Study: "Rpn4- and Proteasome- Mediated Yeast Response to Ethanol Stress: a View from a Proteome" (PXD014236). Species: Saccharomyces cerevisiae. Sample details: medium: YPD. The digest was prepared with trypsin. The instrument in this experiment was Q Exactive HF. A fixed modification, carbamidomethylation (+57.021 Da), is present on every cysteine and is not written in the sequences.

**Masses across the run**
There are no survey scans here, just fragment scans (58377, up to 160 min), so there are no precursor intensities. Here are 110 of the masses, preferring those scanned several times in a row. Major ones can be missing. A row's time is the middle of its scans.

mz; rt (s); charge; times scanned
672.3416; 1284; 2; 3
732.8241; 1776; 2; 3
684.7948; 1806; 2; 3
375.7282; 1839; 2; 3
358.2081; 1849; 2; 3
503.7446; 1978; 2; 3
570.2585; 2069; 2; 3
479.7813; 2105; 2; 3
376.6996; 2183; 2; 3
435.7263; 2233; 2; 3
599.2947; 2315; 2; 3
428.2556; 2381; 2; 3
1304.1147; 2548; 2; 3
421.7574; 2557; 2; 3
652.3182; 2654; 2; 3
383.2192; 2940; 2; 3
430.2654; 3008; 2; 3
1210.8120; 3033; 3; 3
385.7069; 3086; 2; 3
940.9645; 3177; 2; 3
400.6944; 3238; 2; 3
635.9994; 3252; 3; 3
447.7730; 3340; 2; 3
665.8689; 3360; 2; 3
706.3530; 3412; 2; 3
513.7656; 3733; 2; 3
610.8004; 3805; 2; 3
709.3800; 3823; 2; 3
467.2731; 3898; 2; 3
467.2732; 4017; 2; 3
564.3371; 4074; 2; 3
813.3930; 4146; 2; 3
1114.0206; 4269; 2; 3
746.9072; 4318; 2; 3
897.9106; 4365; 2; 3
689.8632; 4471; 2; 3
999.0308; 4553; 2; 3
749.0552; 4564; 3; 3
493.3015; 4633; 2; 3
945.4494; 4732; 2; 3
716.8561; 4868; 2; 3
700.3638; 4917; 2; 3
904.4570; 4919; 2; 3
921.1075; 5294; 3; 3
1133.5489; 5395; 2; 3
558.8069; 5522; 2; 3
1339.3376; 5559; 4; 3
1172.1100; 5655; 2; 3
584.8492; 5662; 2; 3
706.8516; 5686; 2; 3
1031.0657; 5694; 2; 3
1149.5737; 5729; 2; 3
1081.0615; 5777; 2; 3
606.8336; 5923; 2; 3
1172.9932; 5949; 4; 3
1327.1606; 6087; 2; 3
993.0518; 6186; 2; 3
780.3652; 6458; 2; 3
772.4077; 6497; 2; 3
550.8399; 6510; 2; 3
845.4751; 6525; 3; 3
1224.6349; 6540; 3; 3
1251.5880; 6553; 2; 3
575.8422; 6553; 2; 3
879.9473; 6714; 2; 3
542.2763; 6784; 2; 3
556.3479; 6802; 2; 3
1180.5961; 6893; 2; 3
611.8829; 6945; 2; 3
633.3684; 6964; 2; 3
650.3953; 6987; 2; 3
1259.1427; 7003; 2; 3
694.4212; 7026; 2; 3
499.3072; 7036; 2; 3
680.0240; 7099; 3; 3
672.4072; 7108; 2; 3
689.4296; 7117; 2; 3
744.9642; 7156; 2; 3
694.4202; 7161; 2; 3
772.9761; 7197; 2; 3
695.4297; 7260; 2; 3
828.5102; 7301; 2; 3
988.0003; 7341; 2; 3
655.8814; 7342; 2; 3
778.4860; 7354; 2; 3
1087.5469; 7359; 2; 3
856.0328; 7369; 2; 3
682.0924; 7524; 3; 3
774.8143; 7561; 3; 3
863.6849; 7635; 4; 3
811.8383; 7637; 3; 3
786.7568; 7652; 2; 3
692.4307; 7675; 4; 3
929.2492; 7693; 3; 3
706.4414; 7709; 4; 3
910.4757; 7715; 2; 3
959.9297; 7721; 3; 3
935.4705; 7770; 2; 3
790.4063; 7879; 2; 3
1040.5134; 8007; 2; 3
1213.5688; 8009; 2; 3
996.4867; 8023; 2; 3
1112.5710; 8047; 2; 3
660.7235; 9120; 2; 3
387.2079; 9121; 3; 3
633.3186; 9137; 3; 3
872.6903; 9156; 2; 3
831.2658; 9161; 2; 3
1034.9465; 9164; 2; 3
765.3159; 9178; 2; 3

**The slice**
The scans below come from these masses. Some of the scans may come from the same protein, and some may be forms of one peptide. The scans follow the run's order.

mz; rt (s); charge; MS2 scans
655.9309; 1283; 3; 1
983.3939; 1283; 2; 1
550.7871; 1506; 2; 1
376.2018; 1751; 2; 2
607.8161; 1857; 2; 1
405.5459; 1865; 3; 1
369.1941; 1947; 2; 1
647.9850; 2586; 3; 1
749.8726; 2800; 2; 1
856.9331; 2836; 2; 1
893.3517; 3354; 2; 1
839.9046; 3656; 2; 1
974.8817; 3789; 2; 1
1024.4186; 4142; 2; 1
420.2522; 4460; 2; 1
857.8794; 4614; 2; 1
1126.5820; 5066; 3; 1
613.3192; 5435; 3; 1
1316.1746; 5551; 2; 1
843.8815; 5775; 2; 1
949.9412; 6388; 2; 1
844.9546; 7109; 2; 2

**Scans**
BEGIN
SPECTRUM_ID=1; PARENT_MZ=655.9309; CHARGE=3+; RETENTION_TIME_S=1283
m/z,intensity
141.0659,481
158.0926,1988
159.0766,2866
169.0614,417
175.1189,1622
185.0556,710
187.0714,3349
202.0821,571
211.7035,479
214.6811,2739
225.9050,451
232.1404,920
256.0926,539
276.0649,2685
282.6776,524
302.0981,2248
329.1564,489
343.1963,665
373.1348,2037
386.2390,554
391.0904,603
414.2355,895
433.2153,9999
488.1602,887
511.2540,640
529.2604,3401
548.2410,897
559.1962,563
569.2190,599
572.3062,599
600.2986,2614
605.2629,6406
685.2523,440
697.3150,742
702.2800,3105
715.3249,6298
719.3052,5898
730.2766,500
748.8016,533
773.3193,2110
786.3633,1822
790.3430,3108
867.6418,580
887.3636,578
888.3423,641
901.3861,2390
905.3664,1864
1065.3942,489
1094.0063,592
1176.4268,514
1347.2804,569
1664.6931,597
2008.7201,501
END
Best candidate: KVDADADADCDANGDSNGR [confident, 99%]
Assignments:
y1: 175.1189
y2: 232.1404
y4: 433.2153
y5: 548.2410
y6: 605.2629
y7: 719.3052
y8: 790.3430
y9: 905.3664
y10: 1065.3942
b3: 343.1963
b4: 414.2355
b5: 529.2604
b6: 600.2986
b7: 715.3249
b8: 786.3633
b9: 901.3861
y1-NH3: 158.0926
y3-NH3: 329.1564
y7-NH3: 702.2800
y8-NH3: 773.3193
y9-H2O: 887.3636
y9-NH3: 888.3423
b5-H2O: 511.2540
b7-H2O: 697.3150
a4: 386.2390
a6: 572.3062
internal DA-CO: 159.0766
internal DA: 187.0714
internal SN: 202.0821
internal DC: 276.0649
internal DAD: 302.0981
internal DADA: 373.1348
internal DCD: 391.0904

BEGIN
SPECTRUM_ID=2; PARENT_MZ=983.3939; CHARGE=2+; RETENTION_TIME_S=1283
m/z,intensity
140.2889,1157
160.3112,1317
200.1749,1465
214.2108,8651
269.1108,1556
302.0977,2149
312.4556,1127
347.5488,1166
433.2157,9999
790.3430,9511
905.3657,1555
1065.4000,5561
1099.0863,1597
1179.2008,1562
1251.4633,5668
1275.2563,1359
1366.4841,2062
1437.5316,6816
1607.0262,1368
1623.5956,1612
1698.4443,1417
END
Same neutral mass as scan 1, at another charge and at about the same time. The peaks in common include that scan's y4, y8, y9 and y10.
Best candidate: KVDADADADCDANGDSNGR [probable, 90%]
Assignments:
y4: 433.2157
y8: 790.3430
y9: 905.3657
y10: 1065.4000
y12: 1251.4633
y13: 1366.4841
y14: 1437.5316
y16: 1623.5956
a2: 200.1749
internal DAD: 302.0977

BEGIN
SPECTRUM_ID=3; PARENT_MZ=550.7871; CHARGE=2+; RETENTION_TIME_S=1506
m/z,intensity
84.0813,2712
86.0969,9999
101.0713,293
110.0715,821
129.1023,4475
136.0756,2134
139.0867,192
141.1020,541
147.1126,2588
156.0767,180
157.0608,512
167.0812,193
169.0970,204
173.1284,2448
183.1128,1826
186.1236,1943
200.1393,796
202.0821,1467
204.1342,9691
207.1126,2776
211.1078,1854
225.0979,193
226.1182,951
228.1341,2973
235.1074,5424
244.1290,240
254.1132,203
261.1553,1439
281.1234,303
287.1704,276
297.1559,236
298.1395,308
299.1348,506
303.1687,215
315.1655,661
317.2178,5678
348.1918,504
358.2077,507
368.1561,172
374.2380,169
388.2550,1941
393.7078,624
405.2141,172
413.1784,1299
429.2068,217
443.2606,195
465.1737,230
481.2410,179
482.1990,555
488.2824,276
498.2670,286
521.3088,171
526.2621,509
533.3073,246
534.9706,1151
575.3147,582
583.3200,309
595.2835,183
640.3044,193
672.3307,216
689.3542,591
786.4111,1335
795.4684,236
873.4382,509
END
Best candidate: LNSPNSNINK [confident, 99%]
Assignments:
y1: 147.1126
y2: 261.1553
y3: 374.2380
y4: 488.2824
y5: 575.3147
y6: 689.3542
y7: 786.4111
y7 2+: 393.7078
y8: 873.4382
b2: 228.1341
b3: 315.1655
b5: 526.2621
y1-H2O: 129.1023
y2-NH3: 244.1290
y6-NH3: 672.3307
b2-NH3: 211.1078
b3-H2O: 297.1559
b3-NH3: 298.1395
b6-H2O: 595.2835
a2: 200.1393
a3: 287.1704
a5: 498.2670
internal NSP-H2O: 281.1234
internal NSP: 299.1348
internal NSPN: 413.1784
internal NSNI: 429.2068
internal PNSNIN: 640.3044
imm(K-NH3): 84.0813
imm(L/I): 86.0969

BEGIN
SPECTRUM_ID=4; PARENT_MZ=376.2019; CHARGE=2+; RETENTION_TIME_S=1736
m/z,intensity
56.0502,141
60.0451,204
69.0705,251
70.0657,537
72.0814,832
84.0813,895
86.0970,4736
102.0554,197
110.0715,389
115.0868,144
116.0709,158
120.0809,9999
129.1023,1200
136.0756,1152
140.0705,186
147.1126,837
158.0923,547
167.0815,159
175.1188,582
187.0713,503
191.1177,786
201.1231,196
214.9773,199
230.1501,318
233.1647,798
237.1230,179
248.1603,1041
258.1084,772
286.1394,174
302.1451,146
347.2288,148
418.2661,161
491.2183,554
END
Best candidate: FADAVTK [likely, 80%]
Assignments:
y1: 147.1126
y2: 248.1603
y3: 347.2288
y4: 418.2661
y1-H2O: 129.1023
y2-H2O: 230.1501
y4-NH3 2+: 201.1231
a2: 191.1177
internal AD: 187.0713
internal ADA: 258.1084
internal DAV: 286.1394
imm(V): 72.0814
imm(K-NH3): 84.0813
imm(F): 120.0809

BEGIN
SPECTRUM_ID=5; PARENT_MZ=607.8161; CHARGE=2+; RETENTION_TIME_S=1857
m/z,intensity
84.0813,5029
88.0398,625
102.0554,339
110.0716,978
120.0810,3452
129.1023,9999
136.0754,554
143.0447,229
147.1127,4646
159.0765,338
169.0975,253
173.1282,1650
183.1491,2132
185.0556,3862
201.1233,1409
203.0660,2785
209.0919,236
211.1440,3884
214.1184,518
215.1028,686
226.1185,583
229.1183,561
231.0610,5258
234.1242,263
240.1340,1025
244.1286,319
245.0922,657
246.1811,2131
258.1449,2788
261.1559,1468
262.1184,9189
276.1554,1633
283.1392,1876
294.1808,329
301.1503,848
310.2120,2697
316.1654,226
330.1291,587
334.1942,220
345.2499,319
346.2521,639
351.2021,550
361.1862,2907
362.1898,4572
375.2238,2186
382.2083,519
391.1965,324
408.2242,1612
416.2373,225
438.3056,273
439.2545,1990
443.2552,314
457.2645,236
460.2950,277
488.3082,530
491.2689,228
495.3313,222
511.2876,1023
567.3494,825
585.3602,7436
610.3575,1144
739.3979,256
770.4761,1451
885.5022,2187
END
Best candidate: DDVDGKPLVEK [confident, 99%]
Assignments:
y1: 147.1127
y2: 276.1554
y3: 375.2238
y4: 488.3082
y5: 585.3602
y7: 770.4761
y8: 885.5022
y8 2+: 443.2552
b2: 231.0610
b3: 330.1291
y1-H2O: 129.1023
y2-H2O: 258.1449
y5-H2O: 567.3494
a1: 88.0398
a2: 203.0660
internal DGK: 301.1503
internal PLV: 310.2120
internal KPLV: 438.3056
internal PLVE: 439.2545
imm(K-NH3): 84.0813
imm(E): 102.0554

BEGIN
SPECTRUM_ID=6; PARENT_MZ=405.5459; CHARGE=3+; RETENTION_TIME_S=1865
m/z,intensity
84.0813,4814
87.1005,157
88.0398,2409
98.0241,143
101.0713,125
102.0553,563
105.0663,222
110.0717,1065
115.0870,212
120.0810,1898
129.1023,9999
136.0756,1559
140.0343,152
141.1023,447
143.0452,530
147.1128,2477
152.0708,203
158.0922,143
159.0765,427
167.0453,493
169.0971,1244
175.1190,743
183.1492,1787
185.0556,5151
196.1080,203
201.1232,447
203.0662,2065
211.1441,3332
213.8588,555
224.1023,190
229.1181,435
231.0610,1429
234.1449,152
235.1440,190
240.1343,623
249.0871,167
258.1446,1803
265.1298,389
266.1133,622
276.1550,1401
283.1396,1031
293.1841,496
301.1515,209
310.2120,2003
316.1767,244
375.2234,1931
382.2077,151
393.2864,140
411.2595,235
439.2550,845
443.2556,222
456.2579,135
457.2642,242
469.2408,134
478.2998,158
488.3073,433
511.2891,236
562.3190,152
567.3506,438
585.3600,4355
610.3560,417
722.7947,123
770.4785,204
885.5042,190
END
The same neutral mass as scan 5, at another charge and at about the same time. Shared peaks include scan 5's y1, y2, y3, y4, y5, y7, y8 and y8 2+.
Best candidate: DDVDGKPLVEK [confident, 99%]
Assignments:
y1: 147.1128
y2: 276.1550
y3: 375.2234
y4: 488.3073
y5: 585.3600
y5 2+: 293.1841
y7: 770.4785
y8: 885.5042
y8 2+: 443.2556
b2: 231.0610
y1-H2O: 129.1023
y2-H2O: 258.1446
y5-H2O: 567.3506
a1: 88.0398
a2: 203.0662
internal DGK: 301.1515
internal PLV: 310.2120
internal PLVE: 439.2550
imm(K-NH3): 84.0813
imm(E): 102.0553

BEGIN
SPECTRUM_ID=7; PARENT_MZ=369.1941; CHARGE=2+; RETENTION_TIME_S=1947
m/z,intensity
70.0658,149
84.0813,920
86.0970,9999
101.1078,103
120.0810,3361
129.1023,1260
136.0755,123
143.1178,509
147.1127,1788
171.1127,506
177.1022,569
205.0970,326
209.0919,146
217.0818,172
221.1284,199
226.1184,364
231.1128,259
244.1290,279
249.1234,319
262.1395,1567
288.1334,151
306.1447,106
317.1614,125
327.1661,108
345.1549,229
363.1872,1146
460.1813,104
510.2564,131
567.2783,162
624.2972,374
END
Best candidate: LGGFTDK [confident, 99%]
Assignments:
y1: 147.1127
y2: 262.1395
y3: 363.1872
y4: 510.2564
y5: 567.2783
y6: 624.2972
b2: 171.1127
y1-H2O: 129.1023
y2-H2O: 244.1290
a2: 143.1178
internal GF-CO: 177.1022
internal GF: 205.0970
internal TD: 217.0818
internal FT-CO: 221.1284
internal FT-H2O: 231.1128
internal FT: 249.1234
internal GFT-H2O: 288.1334
internal GFT: 306.1447
imm(K-NH3): 84.0813
imm(L/I): 86.0970
imm(K): 101.1078
imm(F): 120.0810

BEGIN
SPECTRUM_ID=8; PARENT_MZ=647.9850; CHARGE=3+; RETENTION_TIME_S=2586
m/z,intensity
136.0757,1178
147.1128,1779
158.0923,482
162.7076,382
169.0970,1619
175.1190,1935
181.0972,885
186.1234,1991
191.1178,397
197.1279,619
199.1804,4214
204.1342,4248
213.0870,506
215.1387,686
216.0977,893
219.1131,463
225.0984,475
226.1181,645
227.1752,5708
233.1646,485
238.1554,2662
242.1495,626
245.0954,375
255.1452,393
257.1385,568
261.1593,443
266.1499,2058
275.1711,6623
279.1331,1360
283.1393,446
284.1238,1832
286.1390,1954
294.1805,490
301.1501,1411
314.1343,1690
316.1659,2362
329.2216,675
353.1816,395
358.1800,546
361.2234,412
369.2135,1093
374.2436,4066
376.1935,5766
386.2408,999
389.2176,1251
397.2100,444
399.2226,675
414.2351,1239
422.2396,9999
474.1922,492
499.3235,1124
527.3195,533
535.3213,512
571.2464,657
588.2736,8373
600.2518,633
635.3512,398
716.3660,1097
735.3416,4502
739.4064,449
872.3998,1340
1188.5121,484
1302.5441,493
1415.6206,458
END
Best candidate: KGDIIIDGGNSHFPDSNR [confident, 98%]
Assignments:
y1: 175.1190
y3: 376.1935
y5: 588.2736
y6: 735.3416
y7: 872.3998
y12: 1302.5441
y13: 1415.6206
b2: 186.1234
b3: 301.1501
b4: 414.2351
b5: 527.3195
y1-NH3: 158.0923
y3-H2O: 358.1800
y4-NH3: 474.1922
y5-NH3: 571.2464
b2-NH3: 169.0970
b3-H2O: 283.1393
b3-NH3: 284.1238
b4-NH3: 397.2100
b7-H2O 2+: 369.2135
a4: 386.2408
a5: 499.3235
internal GDI: 286.1390
internal GDII: 399.2226

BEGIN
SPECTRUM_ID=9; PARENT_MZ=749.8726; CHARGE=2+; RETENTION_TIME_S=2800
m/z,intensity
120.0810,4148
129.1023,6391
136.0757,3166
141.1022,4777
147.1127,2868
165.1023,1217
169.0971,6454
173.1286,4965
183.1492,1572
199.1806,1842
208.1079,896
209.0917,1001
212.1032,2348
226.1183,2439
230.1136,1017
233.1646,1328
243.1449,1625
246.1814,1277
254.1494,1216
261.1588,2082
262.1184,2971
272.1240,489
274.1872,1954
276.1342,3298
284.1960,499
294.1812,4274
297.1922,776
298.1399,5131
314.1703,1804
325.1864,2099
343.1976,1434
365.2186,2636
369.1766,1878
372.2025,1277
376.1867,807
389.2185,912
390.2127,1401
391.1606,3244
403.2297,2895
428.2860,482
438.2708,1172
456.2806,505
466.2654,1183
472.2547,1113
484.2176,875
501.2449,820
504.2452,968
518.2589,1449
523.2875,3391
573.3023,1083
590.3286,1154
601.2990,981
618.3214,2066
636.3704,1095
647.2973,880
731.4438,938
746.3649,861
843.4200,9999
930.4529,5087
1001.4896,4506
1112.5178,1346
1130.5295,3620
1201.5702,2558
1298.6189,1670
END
Best candidate: TVPAEASPVEDEVR [confident, 99%]
Assignments:
y2: 274.1872
y3: 403.2297
y4: 518.2589
y5: 647.2973
y6: 746.3649
y7: 843.4200
y8: 930.4529
y9: 1001.4896
y9 2+: 501.2449
y10: 1130.5295
y11: 1201.5702
y12: 1298.6189
y10-H2O: 1112.5178
a2: 173.1286
internal AEA: 272.1240
internal PAE: 298.1399
internal PAEA: 369.1766

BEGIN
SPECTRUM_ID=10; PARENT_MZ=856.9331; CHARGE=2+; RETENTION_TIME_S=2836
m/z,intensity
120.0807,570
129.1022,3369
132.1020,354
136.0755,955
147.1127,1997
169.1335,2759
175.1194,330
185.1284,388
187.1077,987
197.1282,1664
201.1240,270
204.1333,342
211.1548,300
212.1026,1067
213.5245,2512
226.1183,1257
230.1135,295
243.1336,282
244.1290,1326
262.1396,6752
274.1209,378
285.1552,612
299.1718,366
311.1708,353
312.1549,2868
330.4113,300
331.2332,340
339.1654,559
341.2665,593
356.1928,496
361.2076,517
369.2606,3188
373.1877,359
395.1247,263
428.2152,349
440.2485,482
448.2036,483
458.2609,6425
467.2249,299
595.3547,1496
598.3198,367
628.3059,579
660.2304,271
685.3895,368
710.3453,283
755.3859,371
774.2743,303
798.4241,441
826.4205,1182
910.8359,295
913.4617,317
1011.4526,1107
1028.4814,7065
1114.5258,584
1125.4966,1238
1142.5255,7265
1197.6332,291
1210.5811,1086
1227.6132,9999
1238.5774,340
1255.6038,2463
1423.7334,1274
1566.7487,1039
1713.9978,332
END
Best candidate: RVLPECASDNLPVDK [confident, 99%]
Assignments:
y1: 147.1127
y2: 262.1396
y3: 361.2076
y4: 458.2609
y6: 685.3895
b3: 369.2606
b5: 595.3547
b6: 755.3859
b7: 826.4205
b8: 913.4617
b9: 1028.4814
b10: 1142.5255
b11: 1255.6038
b11 2+: 628.3059
b14: 1566.7487
y1-H2O: 129.1022
y2-H2O: 244.1290
y4-H2O: 440.2485
b9-NH3: 1011.4526
b10-NH3: 1125.4966
b11-NH3: 1238.5774
a3: 341.2665
a7: 798.4241
a10: 1114.5258
a11: 1227.6132
internal PV-CO: 169.1335
internal PV: 197.1282
internal PVD: 312.1549
internal PECASD: 660.2304

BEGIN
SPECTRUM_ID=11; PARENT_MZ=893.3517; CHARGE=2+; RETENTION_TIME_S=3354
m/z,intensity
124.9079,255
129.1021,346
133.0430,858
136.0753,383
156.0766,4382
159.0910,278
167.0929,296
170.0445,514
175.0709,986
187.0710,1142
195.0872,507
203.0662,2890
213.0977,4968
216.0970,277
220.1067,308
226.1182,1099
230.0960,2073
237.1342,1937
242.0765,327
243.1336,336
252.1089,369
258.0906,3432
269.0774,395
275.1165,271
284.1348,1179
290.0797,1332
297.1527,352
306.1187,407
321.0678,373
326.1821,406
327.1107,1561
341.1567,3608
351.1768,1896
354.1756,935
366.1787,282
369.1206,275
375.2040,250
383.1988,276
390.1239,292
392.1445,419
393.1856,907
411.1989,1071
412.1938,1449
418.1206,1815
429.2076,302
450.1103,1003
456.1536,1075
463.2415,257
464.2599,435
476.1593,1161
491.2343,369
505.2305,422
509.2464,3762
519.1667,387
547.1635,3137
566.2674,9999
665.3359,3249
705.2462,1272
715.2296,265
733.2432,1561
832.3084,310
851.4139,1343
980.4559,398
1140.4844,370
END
Best candidate: SDGEPCCEWVGPAGAGH [confident, 99%]
Assignments:
y1: 156.0766
y2: 213.0977
y3: 284.1348
y4: 341.1567
y5: 412.1938
y6: 509.2464
y7: 566.2674
y8: 665.3359
y9: 851.4139
y10: 980.4559
y11: 1140.4844
b2: 203.0662
y2-H2O: 195.0872
b3-H2O: 242.0765
a2: 175.0709
internal GE: 187.0710
internal GPA: 226.1182
internal PC-CO: 230.0960
internal PC: 258.0906
internal CE: 290.0797
internal PAGA: 297.1527
internal CC: 321.0678
internal PAGAG: 354.1756
internal PCC: 418.1206
internal CCE: 450.1103
internal CEW: 476.1593
internal EPCC: 547.1635
internal PCCEW: 733.2432
internal PCCEWV: 832.3084
imm(C(cam)): 133.0430
imm(W): 159.0910

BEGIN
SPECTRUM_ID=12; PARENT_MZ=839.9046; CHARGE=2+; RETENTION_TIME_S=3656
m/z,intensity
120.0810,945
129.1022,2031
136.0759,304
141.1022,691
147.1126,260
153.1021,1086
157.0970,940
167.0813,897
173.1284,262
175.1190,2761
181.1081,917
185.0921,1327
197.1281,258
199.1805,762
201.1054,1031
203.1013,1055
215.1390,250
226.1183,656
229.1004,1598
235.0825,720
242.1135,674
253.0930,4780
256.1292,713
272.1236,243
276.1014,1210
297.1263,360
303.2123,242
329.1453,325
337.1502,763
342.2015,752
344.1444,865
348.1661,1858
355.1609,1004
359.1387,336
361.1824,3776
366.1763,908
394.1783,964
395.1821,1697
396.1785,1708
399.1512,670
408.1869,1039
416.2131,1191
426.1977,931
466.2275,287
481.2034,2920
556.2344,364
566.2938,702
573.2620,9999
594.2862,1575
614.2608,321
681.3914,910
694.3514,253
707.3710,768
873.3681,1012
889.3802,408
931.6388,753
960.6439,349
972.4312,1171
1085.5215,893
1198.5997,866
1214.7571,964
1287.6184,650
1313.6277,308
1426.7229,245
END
Best candidate: HDIDLLVANDPDADR [confident, 99%]
Assignments:
y1: 175.1190
y3: 361.1824
y5: 573.2620
y8: 873.3681
y9: 972.4312
y10: 1085.5215
y11: 1198.5997
y12: 1313.6277
y13: 1426.7229
b2: 253.0930
b3: 366.1763
b4: 481.2034
b5: 594.2862
b6: 707.3710
y5-NH3: 556.2344
b2-H2O: 235.0825
b3-H2O: 348.1661
a5: 566.2938
internal IDL: 342.2015
internal DID: 344.1444
internal DPDA: 399.1512

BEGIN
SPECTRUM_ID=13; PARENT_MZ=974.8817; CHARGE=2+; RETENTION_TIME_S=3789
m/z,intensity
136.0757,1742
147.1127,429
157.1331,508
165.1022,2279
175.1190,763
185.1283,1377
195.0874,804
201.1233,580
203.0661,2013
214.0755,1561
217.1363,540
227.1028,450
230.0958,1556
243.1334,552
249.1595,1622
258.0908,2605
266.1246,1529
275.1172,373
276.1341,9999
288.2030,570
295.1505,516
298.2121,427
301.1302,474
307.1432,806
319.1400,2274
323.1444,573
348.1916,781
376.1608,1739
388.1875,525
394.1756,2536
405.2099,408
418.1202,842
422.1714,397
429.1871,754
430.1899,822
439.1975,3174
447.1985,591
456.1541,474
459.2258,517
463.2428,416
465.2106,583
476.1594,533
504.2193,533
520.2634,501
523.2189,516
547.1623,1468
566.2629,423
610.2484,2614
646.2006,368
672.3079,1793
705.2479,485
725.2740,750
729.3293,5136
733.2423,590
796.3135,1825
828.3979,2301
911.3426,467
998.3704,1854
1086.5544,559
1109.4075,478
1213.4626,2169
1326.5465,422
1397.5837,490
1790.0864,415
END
Against scan 11, this peptide measures about 163.06 Da heavier. Shared peaks include that scan's b2. Moved by the same mass: that scan's y1 to 319.1400 (y2 here), y2 to 376.1608 (y3 here), y3 to 447.1985 (y4 here), y4 to 504.2193 (y5 here), y6 to 672.3079 (y7 here).
Best candidate: SDGEPCCEWVGPAGAGHY [probable, 90%]
Assignments:
y2: 319.1400
y3: 376.1608
y4: 447.1985
y5: 504.2193
y7: 672.3079
y8: 729.3293
y9: 828.3979
b2: 203.0661
y2-H2O: 301.1302
y4-H2O: 429.1871
internal AGH: 266.1246
internal GAGH: 323.1444
internal PCC: 418.1202
internal CEW: 476.1594
internal EPCC: 547.1623
internal PCCEW: 733.2423
imm(Y): 136.0757

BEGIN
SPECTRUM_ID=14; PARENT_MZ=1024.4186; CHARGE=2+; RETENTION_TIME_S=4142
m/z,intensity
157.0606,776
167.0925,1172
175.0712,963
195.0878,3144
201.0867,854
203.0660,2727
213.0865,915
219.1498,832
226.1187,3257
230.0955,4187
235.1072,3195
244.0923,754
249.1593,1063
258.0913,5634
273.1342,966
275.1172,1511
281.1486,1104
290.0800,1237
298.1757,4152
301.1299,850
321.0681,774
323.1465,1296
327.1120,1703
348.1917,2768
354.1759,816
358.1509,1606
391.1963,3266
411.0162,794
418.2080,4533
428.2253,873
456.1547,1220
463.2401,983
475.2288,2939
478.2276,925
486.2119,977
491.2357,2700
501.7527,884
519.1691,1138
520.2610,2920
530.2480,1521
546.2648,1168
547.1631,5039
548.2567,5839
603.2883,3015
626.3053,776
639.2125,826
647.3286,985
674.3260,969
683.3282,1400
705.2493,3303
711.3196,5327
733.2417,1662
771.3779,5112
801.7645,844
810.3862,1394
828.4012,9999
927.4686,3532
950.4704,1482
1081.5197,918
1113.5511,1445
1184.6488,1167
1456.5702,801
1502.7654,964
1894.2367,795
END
Against scan 13, the neutral mass is about 99.07 Da heavier. Shared peaks include scan 13's b2. Moved by the same mass: that scan's y2 to 418.2080 (y3 here), y3 to 475.2288 (y4 here), y4 to 546.2648 (y5 here), y5 to 603.2883 (y6 here), y7 to 771.3779 (y8 here).
Best candidate: SDGEPCCEWVGPAGAGHYV [confident, 99%]
Assignments:
y2: 281.1486
y3: 418.2080
y4: 475.2288
y5: 546.2648
y6: 603.2883
y7: 674.3260
y8: 771.3779
y9: 828.4012
y10: 927.4686
y11: 1113.5511
b2: 203.0660
a2: 175.0712
internal GPA: 226.1187
internal GAGH: 323.1465
internal PAGAG: 354.1759
internal GHY: 358.1509
internal PAGAGH: 491.2357
internal EPCC: 547.1631
internal PCCEW: 733.2417

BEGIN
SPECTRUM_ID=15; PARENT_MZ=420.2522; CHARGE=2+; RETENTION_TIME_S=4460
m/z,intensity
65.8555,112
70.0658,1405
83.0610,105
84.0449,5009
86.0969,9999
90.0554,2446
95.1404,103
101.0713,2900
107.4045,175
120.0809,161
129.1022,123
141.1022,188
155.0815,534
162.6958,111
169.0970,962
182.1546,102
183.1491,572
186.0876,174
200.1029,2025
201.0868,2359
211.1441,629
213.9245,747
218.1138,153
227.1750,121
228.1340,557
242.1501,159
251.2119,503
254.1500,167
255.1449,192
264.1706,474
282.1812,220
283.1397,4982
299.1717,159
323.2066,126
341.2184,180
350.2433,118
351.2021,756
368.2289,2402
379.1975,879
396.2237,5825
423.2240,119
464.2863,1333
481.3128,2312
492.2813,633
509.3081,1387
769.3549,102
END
Best candidate: LPANLLQA [confident, 99%]
Assignments:
y1: 90.0554
y2: 218.1138
b2: 211.1441
b3: 282.1812
b4: 396.2237
b5: 509.3081
y2-H2O: 200.1029
y2-NH3: 201.0868
b3-H2O: 264.1706
b4-NH3: 379.1975
b5-NH3: 492.2813
a2: 183.1491
a4: 368.2289
a5: 481.3128
internal PA-CO: 141.1022
internal PA: 169.0970
internal AN: 186.0876
internal LL: 227.1750
internal NL: 228.1340
internal LQ: 242.1501
internal PAN: 283.1397
internal ANL: 299.1717
internal NLL: 341.2184
imm(P): 70.0658
imm(Q-NH3): 84.0449
imm(L/I): 86.0969
imm(Q): 101.0713

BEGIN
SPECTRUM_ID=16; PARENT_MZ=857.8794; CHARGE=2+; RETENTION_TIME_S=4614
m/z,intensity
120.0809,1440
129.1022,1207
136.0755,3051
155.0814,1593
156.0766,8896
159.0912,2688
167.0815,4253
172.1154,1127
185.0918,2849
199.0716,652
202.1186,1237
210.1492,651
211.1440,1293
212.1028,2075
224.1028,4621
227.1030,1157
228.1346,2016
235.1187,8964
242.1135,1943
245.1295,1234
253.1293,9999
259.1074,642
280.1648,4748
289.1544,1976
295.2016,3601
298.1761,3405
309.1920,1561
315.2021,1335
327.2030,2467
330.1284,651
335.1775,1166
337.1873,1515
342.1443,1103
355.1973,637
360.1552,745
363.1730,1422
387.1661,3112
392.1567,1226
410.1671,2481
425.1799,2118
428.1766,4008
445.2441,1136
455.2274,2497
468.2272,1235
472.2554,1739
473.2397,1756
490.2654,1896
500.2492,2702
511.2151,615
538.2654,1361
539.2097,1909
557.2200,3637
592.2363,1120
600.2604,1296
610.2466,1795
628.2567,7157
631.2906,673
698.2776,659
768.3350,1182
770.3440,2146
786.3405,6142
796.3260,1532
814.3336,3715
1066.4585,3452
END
Best candidate: YGPSLMPGGSEEAWPH [likely, 80%]
Assignments:
y1: 156.0766
y2: 253.1293
y6: 768.3350
y10: 1066.4585
y2-H2O: 235.1187
b4-H2O: 387.1661
b5-H2O: 500.2492
b6-H2O: 631.2906
internal PGG: 212.1028
internal GPS-H2O: 224.1028
internal GPS: 242.1135
internal PSL-H2O: 280.1648
internal PSL: 298.1761
internal EEA: 330.1284
internal GPSL: 355.1973
internal PGGSE: 428.1766
internal PGGSEE: 557.2200
imm(Y): 136.0755
imm(W): 159.0912

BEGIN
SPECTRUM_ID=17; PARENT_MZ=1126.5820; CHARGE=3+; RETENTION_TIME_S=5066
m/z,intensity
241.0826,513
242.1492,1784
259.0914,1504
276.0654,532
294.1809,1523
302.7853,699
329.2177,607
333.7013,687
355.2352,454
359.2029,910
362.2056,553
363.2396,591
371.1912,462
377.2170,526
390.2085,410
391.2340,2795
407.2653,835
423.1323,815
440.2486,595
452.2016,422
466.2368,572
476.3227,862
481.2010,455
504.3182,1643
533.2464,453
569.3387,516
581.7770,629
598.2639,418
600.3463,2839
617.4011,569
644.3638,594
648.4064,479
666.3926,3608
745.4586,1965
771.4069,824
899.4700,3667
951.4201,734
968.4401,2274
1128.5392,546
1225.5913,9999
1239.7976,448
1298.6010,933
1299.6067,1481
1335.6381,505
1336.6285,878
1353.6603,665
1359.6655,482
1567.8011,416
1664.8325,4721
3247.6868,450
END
Best candidate: SNGAPTNASPAPPPVILQPTLQPNDQGNPLNTR via the M+1 peak [probable, 90%]
Assignments:
y3: 390.2085
y5: 600.3463
y7: 771.4069
y8: 899.4700
y10: 1128.5392
y11: 1225.5913
y12: 1353.6603
y15: 1664.8325
b11: 968.4401
y12-H2O: 1335.6381
y12-NH3: 1336.6285
b11-NH3: 951.4201
internal LQ: 242.1492
internal PPV: 294.1809
internal ILQ: 355.2352
internal PPPV: 391.2340
internal PPVI: 407.2653
internal LQPT: 440.2486
internal PPPVI: 504.3182
internal PPPVIL: 617.4011
internal PPVILQ: 648.4064

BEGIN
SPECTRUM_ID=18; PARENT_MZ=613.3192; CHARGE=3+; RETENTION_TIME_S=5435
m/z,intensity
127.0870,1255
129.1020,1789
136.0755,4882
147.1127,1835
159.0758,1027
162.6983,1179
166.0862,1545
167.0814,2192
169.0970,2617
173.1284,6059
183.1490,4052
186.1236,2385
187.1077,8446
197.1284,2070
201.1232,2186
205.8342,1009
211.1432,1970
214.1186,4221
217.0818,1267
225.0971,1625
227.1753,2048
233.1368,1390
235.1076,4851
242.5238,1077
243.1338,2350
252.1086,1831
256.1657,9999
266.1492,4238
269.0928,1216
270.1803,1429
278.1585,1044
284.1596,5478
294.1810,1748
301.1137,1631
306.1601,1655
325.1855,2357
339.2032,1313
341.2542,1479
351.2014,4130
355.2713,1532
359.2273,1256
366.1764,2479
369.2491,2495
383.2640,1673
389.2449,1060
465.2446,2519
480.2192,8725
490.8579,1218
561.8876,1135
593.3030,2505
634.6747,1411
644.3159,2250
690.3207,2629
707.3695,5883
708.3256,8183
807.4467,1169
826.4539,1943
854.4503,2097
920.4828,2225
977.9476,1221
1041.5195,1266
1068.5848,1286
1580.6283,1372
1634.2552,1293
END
Best candidate: IDHNLDPLNVLENGFK [confident, 99%]
Assignments:
y1: 147.1127
y2: 294.1810
y3: 351.2014
y4: 465.2446
y6: 707.3695
y8: 920.4828
b3: 366.1764
b4: 480.2192
b5: 593.3030
b6: 708.3256
y1-H2O: 129.1020
b6-H2O: 690.3207
a2: 201.1232
internal ENG: 301.1137
internal PLN: 325.1855

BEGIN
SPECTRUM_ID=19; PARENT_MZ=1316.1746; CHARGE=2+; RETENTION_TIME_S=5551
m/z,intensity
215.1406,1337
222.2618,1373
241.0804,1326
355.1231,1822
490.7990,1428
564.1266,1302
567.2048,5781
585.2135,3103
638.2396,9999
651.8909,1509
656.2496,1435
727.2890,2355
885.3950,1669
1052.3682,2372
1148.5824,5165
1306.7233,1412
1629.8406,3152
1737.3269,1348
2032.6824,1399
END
Best candidate: (-17.03)-QQDETAATTITVIKPTLETMETVK [possible, 60%]
Assignments:
y10: 1148.5824
b3: 355.1231
b5: 585.2135
b6: 656.2496
b7: 727.2890
b5-H2O: 567.2048
b6-H2O: 638.2396

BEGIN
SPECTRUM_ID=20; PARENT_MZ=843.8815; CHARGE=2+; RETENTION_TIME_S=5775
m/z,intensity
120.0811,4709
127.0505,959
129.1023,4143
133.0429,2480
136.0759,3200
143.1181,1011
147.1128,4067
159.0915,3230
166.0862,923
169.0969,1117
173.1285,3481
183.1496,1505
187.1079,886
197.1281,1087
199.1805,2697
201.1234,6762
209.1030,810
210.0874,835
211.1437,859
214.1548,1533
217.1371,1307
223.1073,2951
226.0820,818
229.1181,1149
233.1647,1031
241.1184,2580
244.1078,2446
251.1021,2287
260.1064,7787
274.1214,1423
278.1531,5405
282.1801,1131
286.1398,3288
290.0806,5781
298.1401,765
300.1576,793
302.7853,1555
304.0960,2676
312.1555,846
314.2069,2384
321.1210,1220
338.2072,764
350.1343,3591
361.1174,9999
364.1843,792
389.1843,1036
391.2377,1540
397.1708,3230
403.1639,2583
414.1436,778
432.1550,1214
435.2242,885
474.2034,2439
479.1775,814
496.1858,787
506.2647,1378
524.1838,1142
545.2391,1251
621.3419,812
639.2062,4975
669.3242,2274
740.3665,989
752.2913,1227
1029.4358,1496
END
Best candidate: GDMQLICEAYDIMK [confident, 99%]
Assignments:
y1: 147.1128
y2: 278.1531
y3: 391.2377
y4: 506.2647
y5: 669.3242
y6: 740.3665
y8: 1029.4358
b3: 304.0960
b4: 432.1550
b5: 545.2391
y1-H2O: 129.1023
b4-H2O: 414.1436
imm(C(cam)): 133.0429
imm(Y): 136.0759

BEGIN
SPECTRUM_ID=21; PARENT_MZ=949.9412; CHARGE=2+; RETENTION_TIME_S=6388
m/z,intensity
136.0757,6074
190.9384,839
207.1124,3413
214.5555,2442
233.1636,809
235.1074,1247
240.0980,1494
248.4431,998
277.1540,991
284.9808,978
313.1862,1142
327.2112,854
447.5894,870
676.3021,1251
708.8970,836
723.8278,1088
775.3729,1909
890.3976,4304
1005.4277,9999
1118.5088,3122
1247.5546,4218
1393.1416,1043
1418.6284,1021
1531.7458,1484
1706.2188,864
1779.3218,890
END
Best candidate: DREQFVDDLEQALYAS [probable, 90%]
Assignments:
b5: 676.3021
b6: 775.3729
b7: 890.3976
b8: 1005.4277
b9: 1118.5088
b10: 1247.5546
b12 2+: 723.8278
internal YA-CO: 207.1124
internal YA: 235.1074
internal LY: 277.1540
internal QAL: 313.1862
imm(Y): 136.0757

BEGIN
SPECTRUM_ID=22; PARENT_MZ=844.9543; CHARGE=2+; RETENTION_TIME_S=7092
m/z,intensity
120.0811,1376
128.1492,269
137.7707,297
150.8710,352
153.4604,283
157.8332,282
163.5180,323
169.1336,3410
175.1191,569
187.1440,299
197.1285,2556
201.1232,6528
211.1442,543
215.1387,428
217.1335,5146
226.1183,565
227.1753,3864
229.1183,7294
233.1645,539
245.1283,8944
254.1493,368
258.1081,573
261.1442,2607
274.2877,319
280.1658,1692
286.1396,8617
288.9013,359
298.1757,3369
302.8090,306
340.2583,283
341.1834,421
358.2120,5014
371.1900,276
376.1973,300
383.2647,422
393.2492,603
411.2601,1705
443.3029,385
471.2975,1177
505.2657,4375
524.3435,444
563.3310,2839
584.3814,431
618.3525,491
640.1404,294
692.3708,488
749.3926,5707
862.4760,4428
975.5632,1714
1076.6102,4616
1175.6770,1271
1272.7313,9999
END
Best candidate: DLGMPVTLIGEAVFAR [confident, 99%]
Assignments:
y1: 175.1191
y5: 563.3310
y6: 692.3708
y7: 749.3926
y8: 862.4760
y9: 975.5632
y10: 1076.6102
y11: 1175.6770
y12: 1272.7313
b2: 229.1183
b3: 286.1396
y3-NH3: 376.1973
a2: 201.1232
internal PV-CO: 169.1336
internal TL-CO: 187.1440
internal PV: 197.1285
internal TL: 215.1387
internal LI: 227.1753
internal GEA: 258.1081
internal PVT-H2O: 280.1658
internal PVT: 298.1757
internal IGEA: 371.1900
internal PVTL: 411.2601
internal PVTLI: 524.3435
imm(F): 120.0811

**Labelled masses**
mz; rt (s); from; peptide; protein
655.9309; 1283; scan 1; KVDADADADCDANGDSNGR; HRK1
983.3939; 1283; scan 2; KVDADADADCDANGDSNGR; HRK1
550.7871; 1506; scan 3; LNSPNSNINK; CYC8
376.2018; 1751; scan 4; FADAVTK (uncertain); GND1, if the peptide is right
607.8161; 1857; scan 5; DDVDGKPLVEK; GND1 (or a close relative)
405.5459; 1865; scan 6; DDVDGKPLVEK; GND1 (or a close relative)
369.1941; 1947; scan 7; LGGFTDK; GND1
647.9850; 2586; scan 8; KGDIIIDGGNSHFPDSNR; GND1
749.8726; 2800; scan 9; TVPAEASPVEDEVR; CYC8
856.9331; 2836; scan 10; RVLPECASDNLPVDK; GND1
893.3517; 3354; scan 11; SDGEPCCEWVGPAGAGH; GND1
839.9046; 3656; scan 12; HDIDLLVANDPDADR; PRM15
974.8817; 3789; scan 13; SDGEPCCEWVGPAGAGHY; GND1
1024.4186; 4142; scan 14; SDGEPCCEWVGPAGAGHYV; GND1
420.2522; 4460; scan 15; LPANLLQA; GND1 (or a close relative)
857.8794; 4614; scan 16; YGPSLMPGGSEEAWPH (uncertain); GND1, if the peptide is right
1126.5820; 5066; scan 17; SNGAPTNASPAPPPVILQPTLQPNDQGNPLNTR via the M+1 peak; CYC8
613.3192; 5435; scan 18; IDHNLDPLNVLENGFK; PRM15
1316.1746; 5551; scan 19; (-17.03)-QQDETAATTITVIKPTLETMETVK (uncertain); CYC8, if the peptide is right
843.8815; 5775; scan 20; GDMQLICEAYDIMK; GND1 (or a close relative)
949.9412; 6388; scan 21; DREQFVDDLEQALYAS; GND1
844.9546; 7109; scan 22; DLGMPVTLIGEAVFAR; GND1 (or a close relative)

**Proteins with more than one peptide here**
- Scans 3, 9 and 17: 3 peptides of General transcriptional corepressor CYC8 (CYC8, P14922). These scans cover residues 421-453, 739-748 and 860-873 of its 966 residues. Scan 19 may belong here too.
- Scans 5, 6, 7, 8, 10, 11, 13, 14, 15, 20, 21 and 22: 11 peptides of 6-phosphogluconate dehydrogenase, decarboxylating 1 (GND1, P38720). These scans cover residues 93-110, 163-181, 191-204, 206-212, 241-251, 271-286, 314-329, 437-444 and 455-469 of its 489 residues. 4 of the peptides could also come from a close relative. Scans 4 and 16 may belong here too.
- Scans 12 and 18: 2 peptides of Phosphoribomutase (PRM15, Q03262). These scans cover residues 316-330 and 460-475 of its 622 residues.